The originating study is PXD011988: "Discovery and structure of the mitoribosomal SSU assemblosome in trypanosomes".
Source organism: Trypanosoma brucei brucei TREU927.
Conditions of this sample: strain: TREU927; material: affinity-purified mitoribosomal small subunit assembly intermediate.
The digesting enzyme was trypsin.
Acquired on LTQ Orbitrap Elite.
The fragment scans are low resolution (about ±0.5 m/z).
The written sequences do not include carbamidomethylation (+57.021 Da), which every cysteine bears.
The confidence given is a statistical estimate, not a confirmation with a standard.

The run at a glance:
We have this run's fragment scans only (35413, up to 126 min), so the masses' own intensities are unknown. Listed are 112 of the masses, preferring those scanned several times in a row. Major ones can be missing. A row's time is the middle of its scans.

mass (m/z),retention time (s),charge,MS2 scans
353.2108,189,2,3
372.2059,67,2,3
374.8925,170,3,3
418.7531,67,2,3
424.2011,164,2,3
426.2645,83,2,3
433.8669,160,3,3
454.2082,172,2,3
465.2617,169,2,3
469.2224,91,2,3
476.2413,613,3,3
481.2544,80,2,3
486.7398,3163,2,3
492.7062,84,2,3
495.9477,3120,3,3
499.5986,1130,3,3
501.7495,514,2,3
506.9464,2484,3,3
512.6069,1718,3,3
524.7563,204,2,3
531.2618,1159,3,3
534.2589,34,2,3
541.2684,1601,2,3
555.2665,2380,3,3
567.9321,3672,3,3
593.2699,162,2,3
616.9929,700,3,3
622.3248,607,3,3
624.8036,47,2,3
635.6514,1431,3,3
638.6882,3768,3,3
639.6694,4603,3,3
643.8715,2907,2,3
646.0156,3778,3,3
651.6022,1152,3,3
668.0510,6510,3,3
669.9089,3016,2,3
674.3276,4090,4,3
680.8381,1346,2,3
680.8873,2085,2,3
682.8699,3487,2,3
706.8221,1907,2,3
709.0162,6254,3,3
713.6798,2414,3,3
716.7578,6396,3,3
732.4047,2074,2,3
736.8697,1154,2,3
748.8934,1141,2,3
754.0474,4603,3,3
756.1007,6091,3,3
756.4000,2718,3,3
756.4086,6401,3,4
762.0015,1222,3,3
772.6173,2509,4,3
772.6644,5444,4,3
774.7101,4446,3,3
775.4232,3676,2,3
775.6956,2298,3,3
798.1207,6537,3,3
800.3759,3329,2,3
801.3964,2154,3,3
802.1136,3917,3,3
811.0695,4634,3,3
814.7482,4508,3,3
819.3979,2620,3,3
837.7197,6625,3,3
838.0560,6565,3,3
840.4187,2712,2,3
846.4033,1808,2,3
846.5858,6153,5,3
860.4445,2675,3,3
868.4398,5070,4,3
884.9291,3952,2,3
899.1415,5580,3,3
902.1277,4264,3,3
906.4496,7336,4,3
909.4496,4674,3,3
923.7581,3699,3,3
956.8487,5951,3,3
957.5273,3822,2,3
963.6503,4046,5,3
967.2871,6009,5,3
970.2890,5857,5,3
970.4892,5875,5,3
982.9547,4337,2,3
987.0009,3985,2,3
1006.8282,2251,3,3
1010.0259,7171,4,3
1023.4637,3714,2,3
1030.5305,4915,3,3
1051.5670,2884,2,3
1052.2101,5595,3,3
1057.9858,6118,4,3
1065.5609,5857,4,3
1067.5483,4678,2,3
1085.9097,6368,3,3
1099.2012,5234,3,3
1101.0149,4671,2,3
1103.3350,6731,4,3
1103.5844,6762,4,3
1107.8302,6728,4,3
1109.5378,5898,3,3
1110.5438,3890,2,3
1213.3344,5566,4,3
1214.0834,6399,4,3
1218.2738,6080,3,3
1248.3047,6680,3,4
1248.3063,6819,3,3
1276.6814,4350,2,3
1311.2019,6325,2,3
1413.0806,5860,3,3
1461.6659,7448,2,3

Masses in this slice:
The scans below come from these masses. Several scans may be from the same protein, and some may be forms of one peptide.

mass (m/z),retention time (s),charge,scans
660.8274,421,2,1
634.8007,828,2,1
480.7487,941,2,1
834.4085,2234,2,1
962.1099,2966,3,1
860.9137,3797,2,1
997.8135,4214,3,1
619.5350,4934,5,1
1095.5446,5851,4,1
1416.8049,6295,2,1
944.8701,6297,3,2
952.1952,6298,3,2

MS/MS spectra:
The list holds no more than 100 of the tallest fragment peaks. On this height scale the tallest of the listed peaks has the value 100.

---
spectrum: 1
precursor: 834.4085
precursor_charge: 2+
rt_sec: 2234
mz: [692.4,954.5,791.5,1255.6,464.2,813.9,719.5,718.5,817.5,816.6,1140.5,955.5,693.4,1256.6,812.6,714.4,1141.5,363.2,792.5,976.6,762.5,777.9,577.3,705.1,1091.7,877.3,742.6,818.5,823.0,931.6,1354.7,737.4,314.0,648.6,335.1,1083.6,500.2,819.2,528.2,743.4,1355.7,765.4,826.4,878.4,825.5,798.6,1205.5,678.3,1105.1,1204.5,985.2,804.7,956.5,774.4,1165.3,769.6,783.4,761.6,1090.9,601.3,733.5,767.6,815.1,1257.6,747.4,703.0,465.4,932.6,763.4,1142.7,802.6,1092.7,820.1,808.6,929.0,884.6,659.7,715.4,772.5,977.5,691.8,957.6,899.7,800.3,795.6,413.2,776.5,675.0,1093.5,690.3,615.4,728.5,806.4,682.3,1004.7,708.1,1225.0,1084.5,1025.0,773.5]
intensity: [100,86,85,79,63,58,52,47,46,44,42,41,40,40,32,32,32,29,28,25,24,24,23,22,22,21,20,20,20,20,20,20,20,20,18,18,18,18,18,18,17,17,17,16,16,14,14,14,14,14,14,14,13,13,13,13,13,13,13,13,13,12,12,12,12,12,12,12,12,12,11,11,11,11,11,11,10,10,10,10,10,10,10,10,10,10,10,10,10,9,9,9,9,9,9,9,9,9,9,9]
Top hit: IAEVDGEYVDITSTR
Conf.: 0.99
Competing matches: none found
Protein: Uncharacterized protein (Tb08.10J17.130, Q581C5)
Identified fragments: y(3) at 363.2; y(4) at 464.2; y(5) at 577.3; y(6) at 692.4; y(7) at 791.5; y(8) at 954.5; y(9) at 1083.6; y(10) at 1140.5; y(11) at 1255.6; y(12) at 1354.7; y(13)^2 at 742.6; y(14)^2 at 777.9; b(3) at 314.0; b(4) at 413.2; b(5) at 528.2; b(7) at 714.4; b(8) at 877.3; y(7)-17 at 774.4; precursor-18^2 at 825.5; y(4) iso1 at 465.4; y(6) iso1 at 693.4; b(7) iso1 at 715.4; y(7) iso1 at 792.5; y(8) iso1 at 955.5; y(9) iso1 at 1084.5; y(10) iso1 at 1141.5; y(11) iso1 at 1256.6; y(12) iso1 at 1355.7

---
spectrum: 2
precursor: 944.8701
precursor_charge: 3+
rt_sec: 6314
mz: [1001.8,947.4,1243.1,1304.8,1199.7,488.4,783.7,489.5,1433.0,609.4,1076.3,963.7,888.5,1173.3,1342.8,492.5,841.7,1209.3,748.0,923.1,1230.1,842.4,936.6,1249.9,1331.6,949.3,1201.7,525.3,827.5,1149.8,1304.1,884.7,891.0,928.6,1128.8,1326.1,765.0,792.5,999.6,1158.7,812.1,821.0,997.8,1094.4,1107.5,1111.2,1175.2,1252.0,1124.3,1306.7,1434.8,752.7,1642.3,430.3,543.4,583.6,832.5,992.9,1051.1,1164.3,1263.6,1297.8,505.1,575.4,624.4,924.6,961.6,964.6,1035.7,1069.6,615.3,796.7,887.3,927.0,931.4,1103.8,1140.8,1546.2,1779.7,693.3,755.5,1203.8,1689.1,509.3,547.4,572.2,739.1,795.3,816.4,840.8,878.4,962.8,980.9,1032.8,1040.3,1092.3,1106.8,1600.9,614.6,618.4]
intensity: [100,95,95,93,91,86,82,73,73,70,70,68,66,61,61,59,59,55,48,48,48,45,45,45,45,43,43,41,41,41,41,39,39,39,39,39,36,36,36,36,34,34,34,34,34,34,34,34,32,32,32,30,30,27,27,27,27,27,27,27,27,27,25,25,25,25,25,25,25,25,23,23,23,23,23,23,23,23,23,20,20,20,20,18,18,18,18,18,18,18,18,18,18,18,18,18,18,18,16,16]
Top hit: ILSEGAALELPVIADVLQCGPVVSLLR
Conf.: 0.90
Competing matches: none found
Protein: Uncharacterized protein (10C8.270, Q587G7)
Identified fragments: y(4) at 488.4; y(7) at 783.7; y(10) at 1128.8; y(25)^2 at 1304.1; b(8) at 755.5; b(13) at 1306.7; b(16)^2 at 796.7; b(23)^2 at 1173.3; b(7)-18 at 624.4; b(23)-18^2 at 1164.3; a(6) at 543.4

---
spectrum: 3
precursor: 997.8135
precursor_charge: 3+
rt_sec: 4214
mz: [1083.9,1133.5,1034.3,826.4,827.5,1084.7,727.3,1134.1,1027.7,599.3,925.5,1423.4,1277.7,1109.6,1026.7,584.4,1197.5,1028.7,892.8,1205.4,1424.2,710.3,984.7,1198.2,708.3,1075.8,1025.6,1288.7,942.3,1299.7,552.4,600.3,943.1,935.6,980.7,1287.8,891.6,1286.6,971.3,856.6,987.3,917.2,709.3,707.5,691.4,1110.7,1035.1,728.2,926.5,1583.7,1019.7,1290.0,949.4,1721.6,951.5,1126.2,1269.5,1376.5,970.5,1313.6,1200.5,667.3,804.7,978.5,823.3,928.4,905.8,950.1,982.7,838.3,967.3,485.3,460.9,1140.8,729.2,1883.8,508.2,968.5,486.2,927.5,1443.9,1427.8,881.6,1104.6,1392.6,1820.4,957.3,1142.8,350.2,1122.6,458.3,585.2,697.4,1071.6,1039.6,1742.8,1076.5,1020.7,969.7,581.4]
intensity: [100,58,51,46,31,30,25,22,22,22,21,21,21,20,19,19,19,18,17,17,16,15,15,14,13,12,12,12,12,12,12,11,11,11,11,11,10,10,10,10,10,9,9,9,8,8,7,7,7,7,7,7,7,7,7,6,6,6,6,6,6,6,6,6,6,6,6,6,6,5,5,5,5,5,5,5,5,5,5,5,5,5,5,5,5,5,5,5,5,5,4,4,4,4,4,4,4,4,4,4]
Top hit: HAYLVPAQELQCEDEVLAVVQCYEK
Conf.: 0.99
Competing matches: none found
Protein: Uncharacterized protein (10C8.270, Q587G7)
Identified fragments: y(4) at 599.3; y(5) at 727.3; y(6) at 826.4; y(7) at 925.5; y(9) at 1109.6; y(15)^2 at 935.6; y(24)^2 at 1427.8; b(4) at 485.3; b(5) at 584.4; b(10) at 1122.6; b(15)^2 at 892.8; b(16)^2 at 942.3; b(18)^2 at 1034.3; b(19)^2 at 1083.9; b(20)^2 at 1133.5; b(21)^2 at 1197.5; b(24)^2 at 1423.4; y(5)-17 at 710.3; y(8)-18 at 978.5; b(10)-18 at 1104.6; b(5) iso1 at 585.2; y(4) iso1 at 600.3; y(5) iso1 at 728.2; y(6) iso1 at 827.5; y(9) iso1 at 1110.7

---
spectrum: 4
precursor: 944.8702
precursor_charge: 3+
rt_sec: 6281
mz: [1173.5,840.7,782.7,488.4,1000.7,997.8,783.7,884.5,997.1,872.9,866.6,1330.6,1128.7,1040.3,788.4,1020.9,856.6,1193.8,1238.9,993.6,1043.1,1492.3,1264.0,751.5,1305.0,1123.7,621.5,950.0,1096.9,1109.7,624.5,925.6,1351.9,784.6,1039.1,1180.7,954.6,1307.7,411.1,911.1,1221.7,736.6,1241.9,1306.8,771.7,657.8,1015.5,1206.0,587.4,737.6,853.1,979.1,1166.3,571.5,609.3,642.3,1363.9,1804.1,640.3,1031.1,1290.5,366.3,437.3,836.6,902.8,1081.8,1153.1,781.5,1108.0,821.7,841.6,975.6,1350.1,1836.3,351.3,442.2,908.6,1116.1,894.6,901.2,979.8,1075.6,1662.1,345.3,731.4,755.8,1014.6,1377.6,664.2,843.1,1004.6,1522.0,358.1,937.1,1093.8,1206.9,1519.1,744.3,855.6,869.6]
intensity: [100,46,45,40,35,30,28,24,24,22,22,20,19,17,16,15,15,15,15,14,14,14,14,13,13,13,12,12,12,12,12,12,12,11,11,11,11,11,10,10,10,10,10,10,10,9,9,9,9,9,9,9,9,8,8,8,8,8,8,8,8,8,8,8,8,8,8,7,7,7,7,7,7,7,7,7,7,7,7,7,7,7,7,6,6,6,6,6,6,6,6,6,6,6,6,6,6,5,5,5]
The same precursor as scan 2. Recurring here: scan 2's b(13), b(23)^2, y(4) and y(10).
Top hit: ILSEGAALELPVIADVLQCGPVVSLLR
Conf.: 0.99
Competing matches: none found
Protein: Uncharacterized protein (10C8.270, Q587G7)
Identified fragments: y(4) at 488.4; y(5) at 587.4; y(8) at 840.7; y(9) at 1000.7; y(10) at 1128.7; y(11) at 1241.9; y(11)^2 at 621.5; y(17) at 1836.3; b(6) at 571.5; b(7) at 642.3; b(9) at 884.5; b(10) at 997.8; b(12) at 1193.8; b(13) at 1306.8; b(17)^2 at 853.1; b(19)^2 at 997.1; b(22)^2 at 1123.7; b(23)^2 at 1173.5; b(7)-18 at 624.5; b(9)-18 at 866.6; b(10)-18 at 979.8; y(8) iso1 at 841.6

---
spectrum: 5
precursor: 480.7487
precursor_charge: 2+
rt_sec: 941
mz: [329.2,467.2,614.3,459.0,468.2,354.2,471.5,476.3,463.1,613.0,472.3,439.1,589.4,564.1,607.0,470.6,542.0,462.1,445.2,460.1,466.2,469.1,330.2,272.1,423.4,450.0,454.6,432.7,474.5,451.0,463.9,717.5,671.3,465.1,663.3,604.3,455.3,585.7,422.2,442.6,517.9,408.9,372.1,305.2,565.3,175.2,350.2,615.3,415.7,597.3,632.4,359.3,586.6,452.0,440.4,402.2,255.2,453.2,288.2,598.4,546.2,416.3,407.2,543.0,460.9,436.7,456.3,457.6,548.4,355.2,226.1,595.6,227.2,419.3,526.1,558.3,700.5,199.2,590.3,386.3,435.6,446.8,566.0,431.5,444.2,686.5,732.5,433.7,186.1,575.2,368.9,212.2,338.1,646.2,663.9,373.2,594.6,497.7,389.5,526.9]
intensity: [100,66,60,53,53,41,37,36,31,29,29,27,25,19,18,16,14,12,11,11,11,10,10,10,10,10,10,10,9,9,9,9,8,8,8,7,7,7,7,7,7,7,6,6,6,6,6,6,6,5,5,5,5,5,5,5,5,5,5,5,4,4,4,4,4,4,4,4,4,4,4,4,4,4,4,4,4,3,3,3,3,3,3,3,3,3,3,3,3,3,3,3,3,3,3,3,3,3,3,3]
Top hit: ENQIFGPR
Conf.: 0.98
Competing matches: none found
Protein: Uncharacterized protein (10C8.270, Q587G7)
Identified fragments: y(1) at 175.2; y(2) at 272.1; y(3) at 329.2; y(4) at 476.3; y(5) at 589.4; y(6) at 717.5; b(3) at 372.1; b(2)-18 at 226.1; b(3)-18 at 354.2; b(4)-18 at 467.2; b(5)-18 at 614.3; b(6)-18 at 671.3; precursor-18^2 at 471.5; y(5) iso1 at 590.3

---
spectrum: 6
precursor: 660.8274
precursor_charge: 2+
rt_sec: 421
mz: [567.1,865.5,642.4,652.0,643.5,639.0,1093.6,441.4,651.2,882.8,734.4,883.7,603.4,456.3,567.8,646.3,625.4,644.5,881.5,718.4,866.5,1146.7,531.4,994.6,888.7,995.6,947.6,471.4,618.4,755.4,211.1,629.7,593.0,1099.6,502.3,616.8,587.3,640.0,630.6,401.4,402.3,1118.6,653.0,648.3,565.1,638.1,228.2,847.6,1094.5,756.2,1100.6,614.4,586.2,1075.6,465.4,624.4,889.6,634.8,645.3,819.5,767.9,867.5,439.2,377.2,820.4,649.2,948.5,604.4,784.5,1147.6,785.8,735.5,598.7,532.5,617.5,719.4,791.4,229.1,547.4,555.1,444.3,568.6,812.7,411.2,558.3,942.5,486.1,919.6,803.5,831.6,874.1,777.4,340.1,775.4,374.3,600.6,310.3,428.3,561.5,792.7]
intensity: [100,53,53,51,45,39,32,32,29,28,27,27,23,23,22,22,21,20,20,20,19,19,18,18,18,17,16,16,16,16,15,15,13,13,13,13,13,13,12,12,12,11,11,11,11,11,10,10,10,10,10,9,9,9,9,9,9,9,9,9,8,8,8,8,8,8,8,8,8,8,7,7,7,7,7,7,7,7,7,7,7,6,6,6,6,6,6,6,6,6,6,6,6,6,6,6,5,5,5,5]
Top hit: ARVEMMTQQAR
Conf.: 0.99
Competing matches: none found
Protein: Uncharacterized protein (Tb04.26G5.164, Q585K7)
Identified fragments: y(3) at 374.3; y(4) at 502.3; y(5) at 603.4; y(6) at 734.4; y(7) at 865.5; y(8) at 994.6; y(9) at 1093.6; y(9)^2 at 547.4; y(10)^2 at 625.4; b(2) at 228.2; b(4) at 456.3; b(5) at 587.3; b(6) at 718.4; b(7) at 819.5; b(8) at 947.6; b(9) at 1075.6; b(10) at 1146.7; b(2)-17 at 211.1; b(3)-17 at 310.3; a(4) at 428.3; a(7) at 791.4; a(10) at 1118.6; precursor-18^2 at 652.0; y(5) iso1 at 604.4; b(6) iso1 at 719.4; y(6) iso1 at 735.5; y(7) iso1 at 866.5; b(8) iso1 at 948.5; y(9) iso1 at 1094.5; b(10) iso1 at 1147.6

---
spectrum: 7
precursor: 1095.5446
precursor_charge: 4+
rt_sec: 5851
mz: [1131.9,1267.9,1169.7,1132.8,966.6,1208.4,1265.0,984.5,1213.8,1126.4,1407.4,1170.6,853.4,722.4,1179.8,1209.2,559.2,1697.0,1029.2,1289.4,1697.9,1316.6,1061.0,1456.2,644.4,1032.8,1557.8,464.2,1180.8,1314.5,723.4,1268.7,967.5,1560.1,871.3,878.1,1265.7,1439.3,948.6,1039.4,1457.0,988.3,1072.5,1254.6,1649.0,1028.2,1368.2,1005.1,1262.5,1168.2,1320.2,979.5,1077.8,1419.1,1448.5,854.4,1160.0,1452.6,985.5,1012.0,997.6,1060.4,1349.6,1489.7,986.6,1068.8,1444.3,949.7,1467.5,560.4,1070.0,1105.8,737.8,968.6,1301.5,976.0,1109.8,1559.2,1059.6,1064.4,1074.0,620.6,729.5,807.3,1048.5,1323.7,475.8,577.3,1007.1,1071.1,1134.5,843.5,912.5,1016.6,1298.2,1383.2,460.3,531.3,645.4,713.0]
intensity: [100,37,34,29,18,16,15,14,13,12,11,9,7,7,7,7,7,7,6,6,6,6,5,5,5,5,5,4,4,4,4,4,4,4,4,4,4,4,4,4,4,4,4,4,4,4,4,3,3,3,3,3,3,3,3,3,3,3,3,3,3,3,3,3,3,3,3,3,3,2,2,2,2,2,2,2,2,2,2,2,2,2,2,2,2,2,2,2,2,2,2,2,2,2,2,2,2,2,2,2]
Top hit: no peptide assigned

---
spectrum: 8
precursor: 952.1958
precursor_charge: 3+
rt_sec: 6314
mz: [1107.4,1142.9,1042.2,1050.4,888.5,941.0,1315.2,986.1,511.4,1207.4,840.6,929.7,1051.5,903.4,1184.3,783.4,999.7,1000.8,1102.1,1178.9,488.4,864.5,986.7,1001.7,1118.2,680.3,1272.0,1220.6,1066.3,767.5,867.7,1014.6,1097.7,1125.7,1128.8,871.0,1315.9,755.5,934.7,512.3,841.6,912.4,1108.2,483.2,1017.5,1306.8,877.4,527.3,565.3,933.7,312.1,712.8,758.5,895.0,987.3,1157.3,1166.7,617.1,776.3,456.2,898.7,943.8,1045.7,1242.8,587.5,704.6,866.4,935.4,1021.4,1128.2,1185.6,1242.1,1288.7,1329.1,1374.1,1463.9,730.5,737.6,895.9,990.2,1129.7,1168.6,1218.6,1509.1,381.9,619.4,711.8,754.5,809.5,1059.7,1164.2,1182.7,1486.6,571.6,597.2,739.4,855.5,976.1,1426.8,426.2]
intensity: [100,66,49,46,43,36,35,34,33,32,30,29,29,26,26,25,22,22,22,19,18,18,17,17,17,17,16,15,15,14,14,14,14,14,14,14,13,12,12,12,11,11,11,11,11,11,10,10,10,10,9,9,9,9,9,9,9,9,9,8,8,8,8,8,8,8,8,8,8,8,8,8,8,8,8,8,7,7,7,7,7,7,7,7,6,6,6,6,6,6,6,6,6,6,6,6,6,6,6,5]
Relative to scan 4, the neutral mass is about 21.98 Da heavier. Shared peaks include that scan's b(6), b(13), y(4), y(5), y(8), y(9) and y(10). Shifted by that mass, divided by the ion's charge: scan 4's b(23)^2 to 1184.3.
Top hit: ILSEGAALELPVIADVLQCGPVVSLLR plus a sodium ion in place of a proton (+21.982 Da), site not determined
Conf.: 0.90
Competing matches: none found
Protein: Uncharacterized protein (10C8.270, Q587G7)
Identified fragments: y(4) at 488.4; y(5) at 587.5; y(7) at 783.4; y(8) at 840.6; y(9) at 1000.8; y(10) at 1128.8; y(13)^2 at 739.4; y(17)^2 at 929.7; y(18)^2 at 986.1; y(19)^2 at 1050.4; y(20)^2 at 1107.4; y(21)^2 at 1142.9; b(6) at 571.6; b(8) at 755.5; b(13) at 1306.8; b(23)^2 at 1184.3; y(13)-18^2 at 730.5; b(8)-18 at 737.6; b(22)-18^2 at 1125.7; y(8) iso1 at 841.6; y(9) iso1 at 1001.7; y(10) iso1 at 1129.7

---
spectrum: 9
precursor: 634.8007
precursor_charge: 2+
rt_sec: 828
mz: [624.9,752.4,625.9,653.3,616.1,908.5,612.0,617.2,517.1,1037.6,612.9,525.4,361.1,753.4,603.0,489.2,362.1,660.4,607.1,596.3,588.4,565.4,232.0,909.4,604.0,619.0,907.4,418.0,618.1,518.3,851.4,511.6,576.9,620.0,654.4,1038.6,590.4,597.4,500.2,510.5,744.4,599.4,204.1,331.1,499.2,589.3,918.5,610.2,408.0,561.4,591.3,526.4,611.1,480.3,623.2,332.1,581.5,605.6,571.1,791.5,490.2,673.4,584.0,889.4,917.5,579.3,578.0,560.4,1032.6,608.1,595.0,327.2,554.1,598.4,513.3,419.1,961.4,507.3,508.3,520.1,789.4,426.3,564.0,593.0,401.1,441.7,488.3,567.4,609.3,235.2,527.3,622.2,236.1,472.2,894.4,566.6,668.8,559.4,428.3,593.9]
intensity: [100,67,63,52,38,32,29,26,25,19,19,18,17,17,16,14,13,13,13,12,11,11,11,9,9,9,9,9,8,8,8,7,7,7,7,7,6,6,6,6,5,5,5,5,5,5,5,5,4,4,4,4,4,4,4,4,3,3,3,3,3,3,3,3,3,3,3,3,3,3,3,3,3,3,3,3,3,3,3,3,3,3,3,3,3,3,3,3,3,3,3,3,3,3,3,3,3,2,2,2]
Top hit: CAEGVVGAYSQK
Conf.: 0.99
Competing matches: none found
Protein: Uncharacterized protein (10C8.270, Q587G7)
Identified fragments: y(3) at 362.1; y(4) at 525.4; y(5) at 596.3; y(6) at 653.3; y(7) at 752.4; y(8) at 851.4; y(9) at 908.5; y(10) at 1037.6; b(2) at 232.0; b(3) at 361.1; b(4) at 418.0; b(5) at 517.1; b(6) at 616.1; b(7) at 673.4; b(8) at 744.4; b(9) at 907.4; y(4)-18 at 507.3; y(5)-17 at 579.3; b(5)-18 at 499.2; b(9)-18 at 889.4; a(2) at 204.1; a(5) at 489.2; b(4) iso1 at 419.1; b(5) iso1 at 518.3; y(4) iso1 at 526.4; y(5) iso1 at 597.4; y(6) iso1 at 654.4; y(7) iso1 at 753.4; y(9) iso1 at 909.4; y(10) iso1 at 1038.6

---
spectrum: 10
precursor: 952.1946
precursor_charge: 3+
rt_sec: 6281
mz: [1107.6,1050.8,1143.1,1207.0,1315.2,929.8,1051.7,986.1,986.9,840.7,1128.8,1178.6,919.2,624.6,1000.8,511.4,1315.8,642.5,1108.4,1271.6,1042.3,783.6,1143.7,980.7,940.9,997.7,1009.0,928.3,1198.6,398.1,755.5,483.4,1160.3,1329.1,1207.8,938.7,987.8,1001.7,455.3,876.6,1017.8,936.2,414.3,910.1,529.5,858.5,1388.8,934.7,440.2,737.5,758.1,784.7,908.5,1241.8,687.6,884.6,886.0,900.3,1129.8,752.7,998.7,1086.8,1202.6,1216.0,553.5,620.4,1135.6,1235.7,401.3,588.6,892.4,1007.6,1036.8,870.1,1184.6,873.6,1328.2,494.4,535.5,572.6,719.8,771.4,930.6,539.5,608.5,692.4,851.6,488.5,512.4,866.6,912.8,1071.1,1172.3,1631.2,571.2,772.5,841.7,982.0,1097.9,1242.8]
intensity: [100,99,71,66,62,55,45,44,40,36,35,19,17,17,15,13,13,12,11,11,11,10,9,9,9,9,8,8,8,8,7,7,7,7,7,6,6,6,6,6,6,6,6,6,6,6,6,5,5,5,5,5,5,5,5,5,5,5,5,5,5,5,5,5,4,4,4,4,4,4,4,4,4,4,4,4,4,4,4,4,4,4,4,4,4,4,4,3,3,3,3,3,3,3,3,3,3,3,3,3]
Top hit: no peptide assigned

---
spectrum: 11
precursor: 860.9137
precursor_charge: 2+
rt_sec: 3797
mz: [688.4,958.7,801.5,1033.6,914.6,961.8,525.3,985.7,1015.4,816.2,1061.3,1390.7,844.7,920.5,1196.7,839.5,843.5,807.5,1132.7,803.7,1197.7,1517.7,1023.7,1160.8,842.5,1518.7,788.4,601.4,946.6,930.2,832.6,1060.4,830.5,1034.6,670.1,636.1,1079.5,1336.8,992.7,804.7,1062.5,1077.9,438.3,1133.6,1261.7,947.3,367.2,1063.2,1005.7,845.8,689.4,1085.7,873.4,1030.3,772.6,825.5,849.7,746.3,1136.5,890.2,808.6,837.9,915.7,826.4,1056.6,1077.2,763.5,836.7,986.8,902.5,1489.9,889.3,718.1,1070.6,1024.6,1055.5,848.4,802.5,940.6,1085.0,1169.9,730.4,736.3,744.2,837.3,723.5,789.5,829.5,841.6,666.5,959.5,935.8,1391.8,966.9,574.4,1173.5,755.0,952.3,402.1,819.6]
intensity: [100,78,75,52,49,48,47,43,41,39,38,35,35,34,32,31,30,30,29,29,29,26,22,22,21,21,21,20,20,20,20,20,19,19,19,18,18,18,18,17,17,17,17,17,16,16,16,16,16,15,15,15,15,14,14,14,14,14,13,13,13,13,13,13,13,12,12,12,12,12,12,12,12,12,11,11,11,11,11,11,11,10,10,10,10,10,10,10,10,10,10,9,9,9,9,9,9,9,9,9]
Top hit: ACVEEFALLYSAYGK
Conf.: 0.99
Competing matches: none found
Protein: Uncharacterized protein (Tb04.26G5.164, Q585K7)
Identified fragments: y(3) at 367.2; y(4) at 438.3; y(5) at 525.3; y(6) at 688.4; y(7) at 801.5; y(8) at 914.6; y(9) at 985.7; y(10) at 1132.7; y(11) at 1261.7; y(12) at 1390.7; y(13) at 1489.9; y(14)^2 at 825.5; b(6) at 736.3; b(7) at 807.5; b(8) at 920.5; b(9) at 1033.6; b(10) at 1196.7; b(13) at 1517.7; b(8)-18 at 902.5; y(6) iso1 at 689.4; y(7) iso1 at 802.5; b(7) iso1 at 808.6; y(8) iso1 at 915.7; y(9) iso1 at 986.8; b(9) iso1 at 1034.6; y(10) iso1 at 1133.6; b(10) iso1 at 1197.7; y(12) iso1 at 1391.8; b(13) iso1 at 1518.7

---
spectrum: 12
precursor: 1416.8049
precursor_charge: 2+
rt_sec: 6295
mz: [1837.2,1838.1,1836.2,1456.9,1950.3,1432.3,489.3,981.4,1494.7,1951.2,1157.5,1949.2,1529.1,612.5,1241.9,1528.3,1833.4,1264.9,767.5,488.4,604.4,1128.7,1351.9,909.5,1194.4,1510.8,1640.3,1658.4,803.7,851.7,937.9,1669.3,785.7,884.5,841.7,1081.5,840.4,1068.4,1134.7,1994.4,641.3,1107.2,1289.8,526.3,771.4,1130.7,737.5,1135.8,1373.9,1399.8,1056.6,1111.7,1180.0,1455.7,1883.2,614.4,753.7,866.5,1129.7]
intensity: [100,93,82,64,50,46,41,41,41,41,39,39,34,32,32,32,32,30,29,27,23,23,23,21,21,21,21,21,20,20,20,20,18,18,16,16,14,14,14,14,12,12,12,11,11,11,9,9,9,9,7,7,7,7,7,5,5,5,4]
Same neutral mass as scan 4, in a different charge state and at about the same time. The peaks in common include scan 4's b(9), y(4), y(10), y(11) and y(17).
Top hit: ILSEGAALELPVIADVLQCGPVVSLLR
Conf.: 0.90
Competing matches: none found
Protein: Uncharacterized protein (10C8.270, Q587G7)
Identified fragments: y(4) at 488.4; y(10) at 1128.7; y(11) at 1241.9; y(13) at 1455.7; y(15) at 1640.3; y(17) at 1836.2; y(18) at 1949.2; b(9) at 884.5; b(18) at 1833.4; y(10)-17 at 1111.7; b(8)-18 at 737.5; b(9)-18 at 866.5; a(7) at 614.4; y(10) iso1 at 1129.7; y(17) iso1 at 1837.2; y(18) iso1 at 1950.3

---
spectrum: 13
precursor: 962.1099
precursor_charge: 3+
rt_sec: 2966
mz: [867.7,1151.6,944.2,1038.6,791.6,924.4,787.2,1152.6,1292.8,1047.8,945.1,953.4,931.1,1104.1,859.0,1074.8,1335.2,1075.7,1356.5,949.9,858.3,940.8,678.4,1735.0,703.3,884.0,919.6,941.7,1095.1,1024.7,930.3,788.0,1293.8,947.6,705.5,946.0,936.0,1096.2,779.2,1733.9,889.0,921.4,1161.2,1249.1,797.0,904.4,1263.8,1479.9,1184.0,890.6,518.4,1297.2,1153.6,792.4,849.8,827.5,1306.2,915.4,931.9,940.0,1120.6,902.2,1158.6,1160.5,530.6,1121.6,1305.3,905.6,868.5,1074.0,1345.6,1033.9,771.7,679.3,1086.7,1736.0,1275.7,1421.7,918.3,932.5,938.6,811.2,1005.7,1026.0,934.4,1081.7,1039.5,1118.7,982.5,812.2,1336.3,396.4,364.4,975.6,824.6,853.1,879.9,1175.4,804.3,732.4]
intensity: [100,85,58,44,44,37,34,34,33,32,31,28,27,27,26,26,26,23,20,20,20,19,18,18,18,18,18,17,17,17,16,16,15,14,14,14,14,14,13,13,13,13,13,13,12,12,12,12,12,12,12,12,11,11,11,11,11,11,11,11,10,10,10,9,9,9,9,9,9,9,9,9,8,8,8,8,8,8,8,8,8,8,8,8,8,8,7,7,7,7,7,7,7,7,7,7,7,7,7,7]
Top hit: RFAGGSTNSCLPNTEGDDTLLCEITR
Conf.: 0.90
Competing matches: none found
Protein: Uncharacterized protein (Tb08.10J17.130, Q581C5)
Identified fragments: y(4) at 518.4; y(5) at 678.4; y(8) at 1005.7; y(9) at 1120.6; y(11) at 1292.8; y(12) at 1421.7; y(15) at 1733.9; y(15)^2 at 867.7; y(16)^2 at 924.4; b(10) at 1038.6; b(11) at 1151.6; b(14)^2 at 732.4; b(15)^2 at 797.0; b(18)^2 at 940.8; b(21)^2 at 1104.1; b(24)^2 at 1305.3; y(11)-17 at 1275.7; b(21)-18^2 at 1095.1; b(22)-18^2 at 1175.4; y(6) or b(8) at 791.6; y(18)^2 or b(20)^2 at 1047.8; y(5) iso1 at 679.3; b(10) iso1 at 1039.5; y(9) iso1 at 1121.6; b(11) iso1 at 1152.6; y(11) iso1 at 1293.8

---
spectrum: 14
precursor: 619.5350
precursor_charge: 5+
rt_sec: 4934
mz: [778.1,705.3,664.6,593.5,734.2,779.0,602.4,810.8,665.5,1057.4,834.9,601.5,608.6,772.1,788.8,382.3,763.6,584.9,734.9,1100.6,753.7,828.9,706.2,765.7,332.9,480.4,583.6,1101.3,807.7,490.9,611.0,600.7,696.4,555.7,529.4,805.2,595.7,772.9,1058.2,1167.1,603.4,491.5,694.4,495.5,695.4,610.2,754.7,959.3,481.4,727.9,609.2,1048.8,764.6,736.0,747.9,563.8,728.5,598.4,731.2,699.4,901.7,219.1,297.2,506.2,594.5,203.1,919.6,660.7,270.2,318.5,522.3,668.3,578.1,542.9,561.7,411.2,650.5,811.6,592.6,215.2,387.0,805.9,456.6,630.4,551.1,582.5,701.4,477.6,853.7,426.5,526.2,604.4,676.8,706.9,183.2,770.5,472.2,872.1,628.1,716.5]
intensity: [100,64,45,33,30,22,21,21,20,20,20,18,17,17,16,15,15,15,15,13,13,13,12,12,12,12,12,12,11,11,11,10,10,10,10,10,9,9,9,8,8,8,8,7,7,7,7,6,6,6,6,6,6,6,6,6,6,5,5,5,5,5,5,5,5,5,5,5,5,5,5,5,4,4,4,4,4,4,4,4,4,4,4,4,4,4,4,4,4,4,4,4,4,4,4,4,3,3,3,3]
Top hit: no peptide assigned

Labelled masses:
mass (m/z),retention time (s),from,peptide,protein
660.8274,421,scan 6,ARVEMMTQQAR,Tb04.26G5.164
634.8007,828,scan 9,CAEGVVGAYSQK,10C8.270
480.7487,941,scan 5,ENQIFGPR,10C8.270
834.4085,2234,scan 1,IAEVDGEYVDITSTR,Tb08.10J17.130
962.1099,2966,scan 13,RFAGGSTNSCLPNTEGDDTLLCEITR,Tb08.10J17.130
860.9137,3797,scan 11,ACVEEFALLYSAYGK,Tb04.26G5.164
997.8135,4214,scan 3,HAYLVPAQELQCEDEVLAVVQCYEK,10C8.270
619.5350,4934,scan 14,not assigned,-
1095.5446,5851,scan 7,not assigned,-
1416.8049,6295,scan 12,ILSEGAALELPVIADVLQCGPVVSLLR,10C8.270
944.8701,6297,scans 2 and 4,ILSEGAALELPVIADVLQCGPVVSLLR,10C8.270
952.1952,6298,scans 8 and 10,"ILSEGAALELPVIADVLQCGPVVSLLR and a sodium ion in place of a proton (+21.982 Da), position not fixed by the fragments",10C8.270

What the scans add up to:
- Scans 1 and 13: 2 peptides of Uncharacterized protein (Tb08.10J17.130, Q581C5). These scans cover residues 259-273 and 299-324 of its 750 residues.
- Scans 2, 3, 4, 5, 8, 9 and 12: 4 peptides of Uncharacterized protein (10C8.270, Q587G7). These scans cover residues 66-73, 211-235, 254-280 and 282-293 of its 299 residues.
- Scans 6 and 11: 2 peptides of Uncharacterized protein (Tb04.26G5.164, Q585K7). These scans cover residues 59-73 and 94-104 of its 109 residues.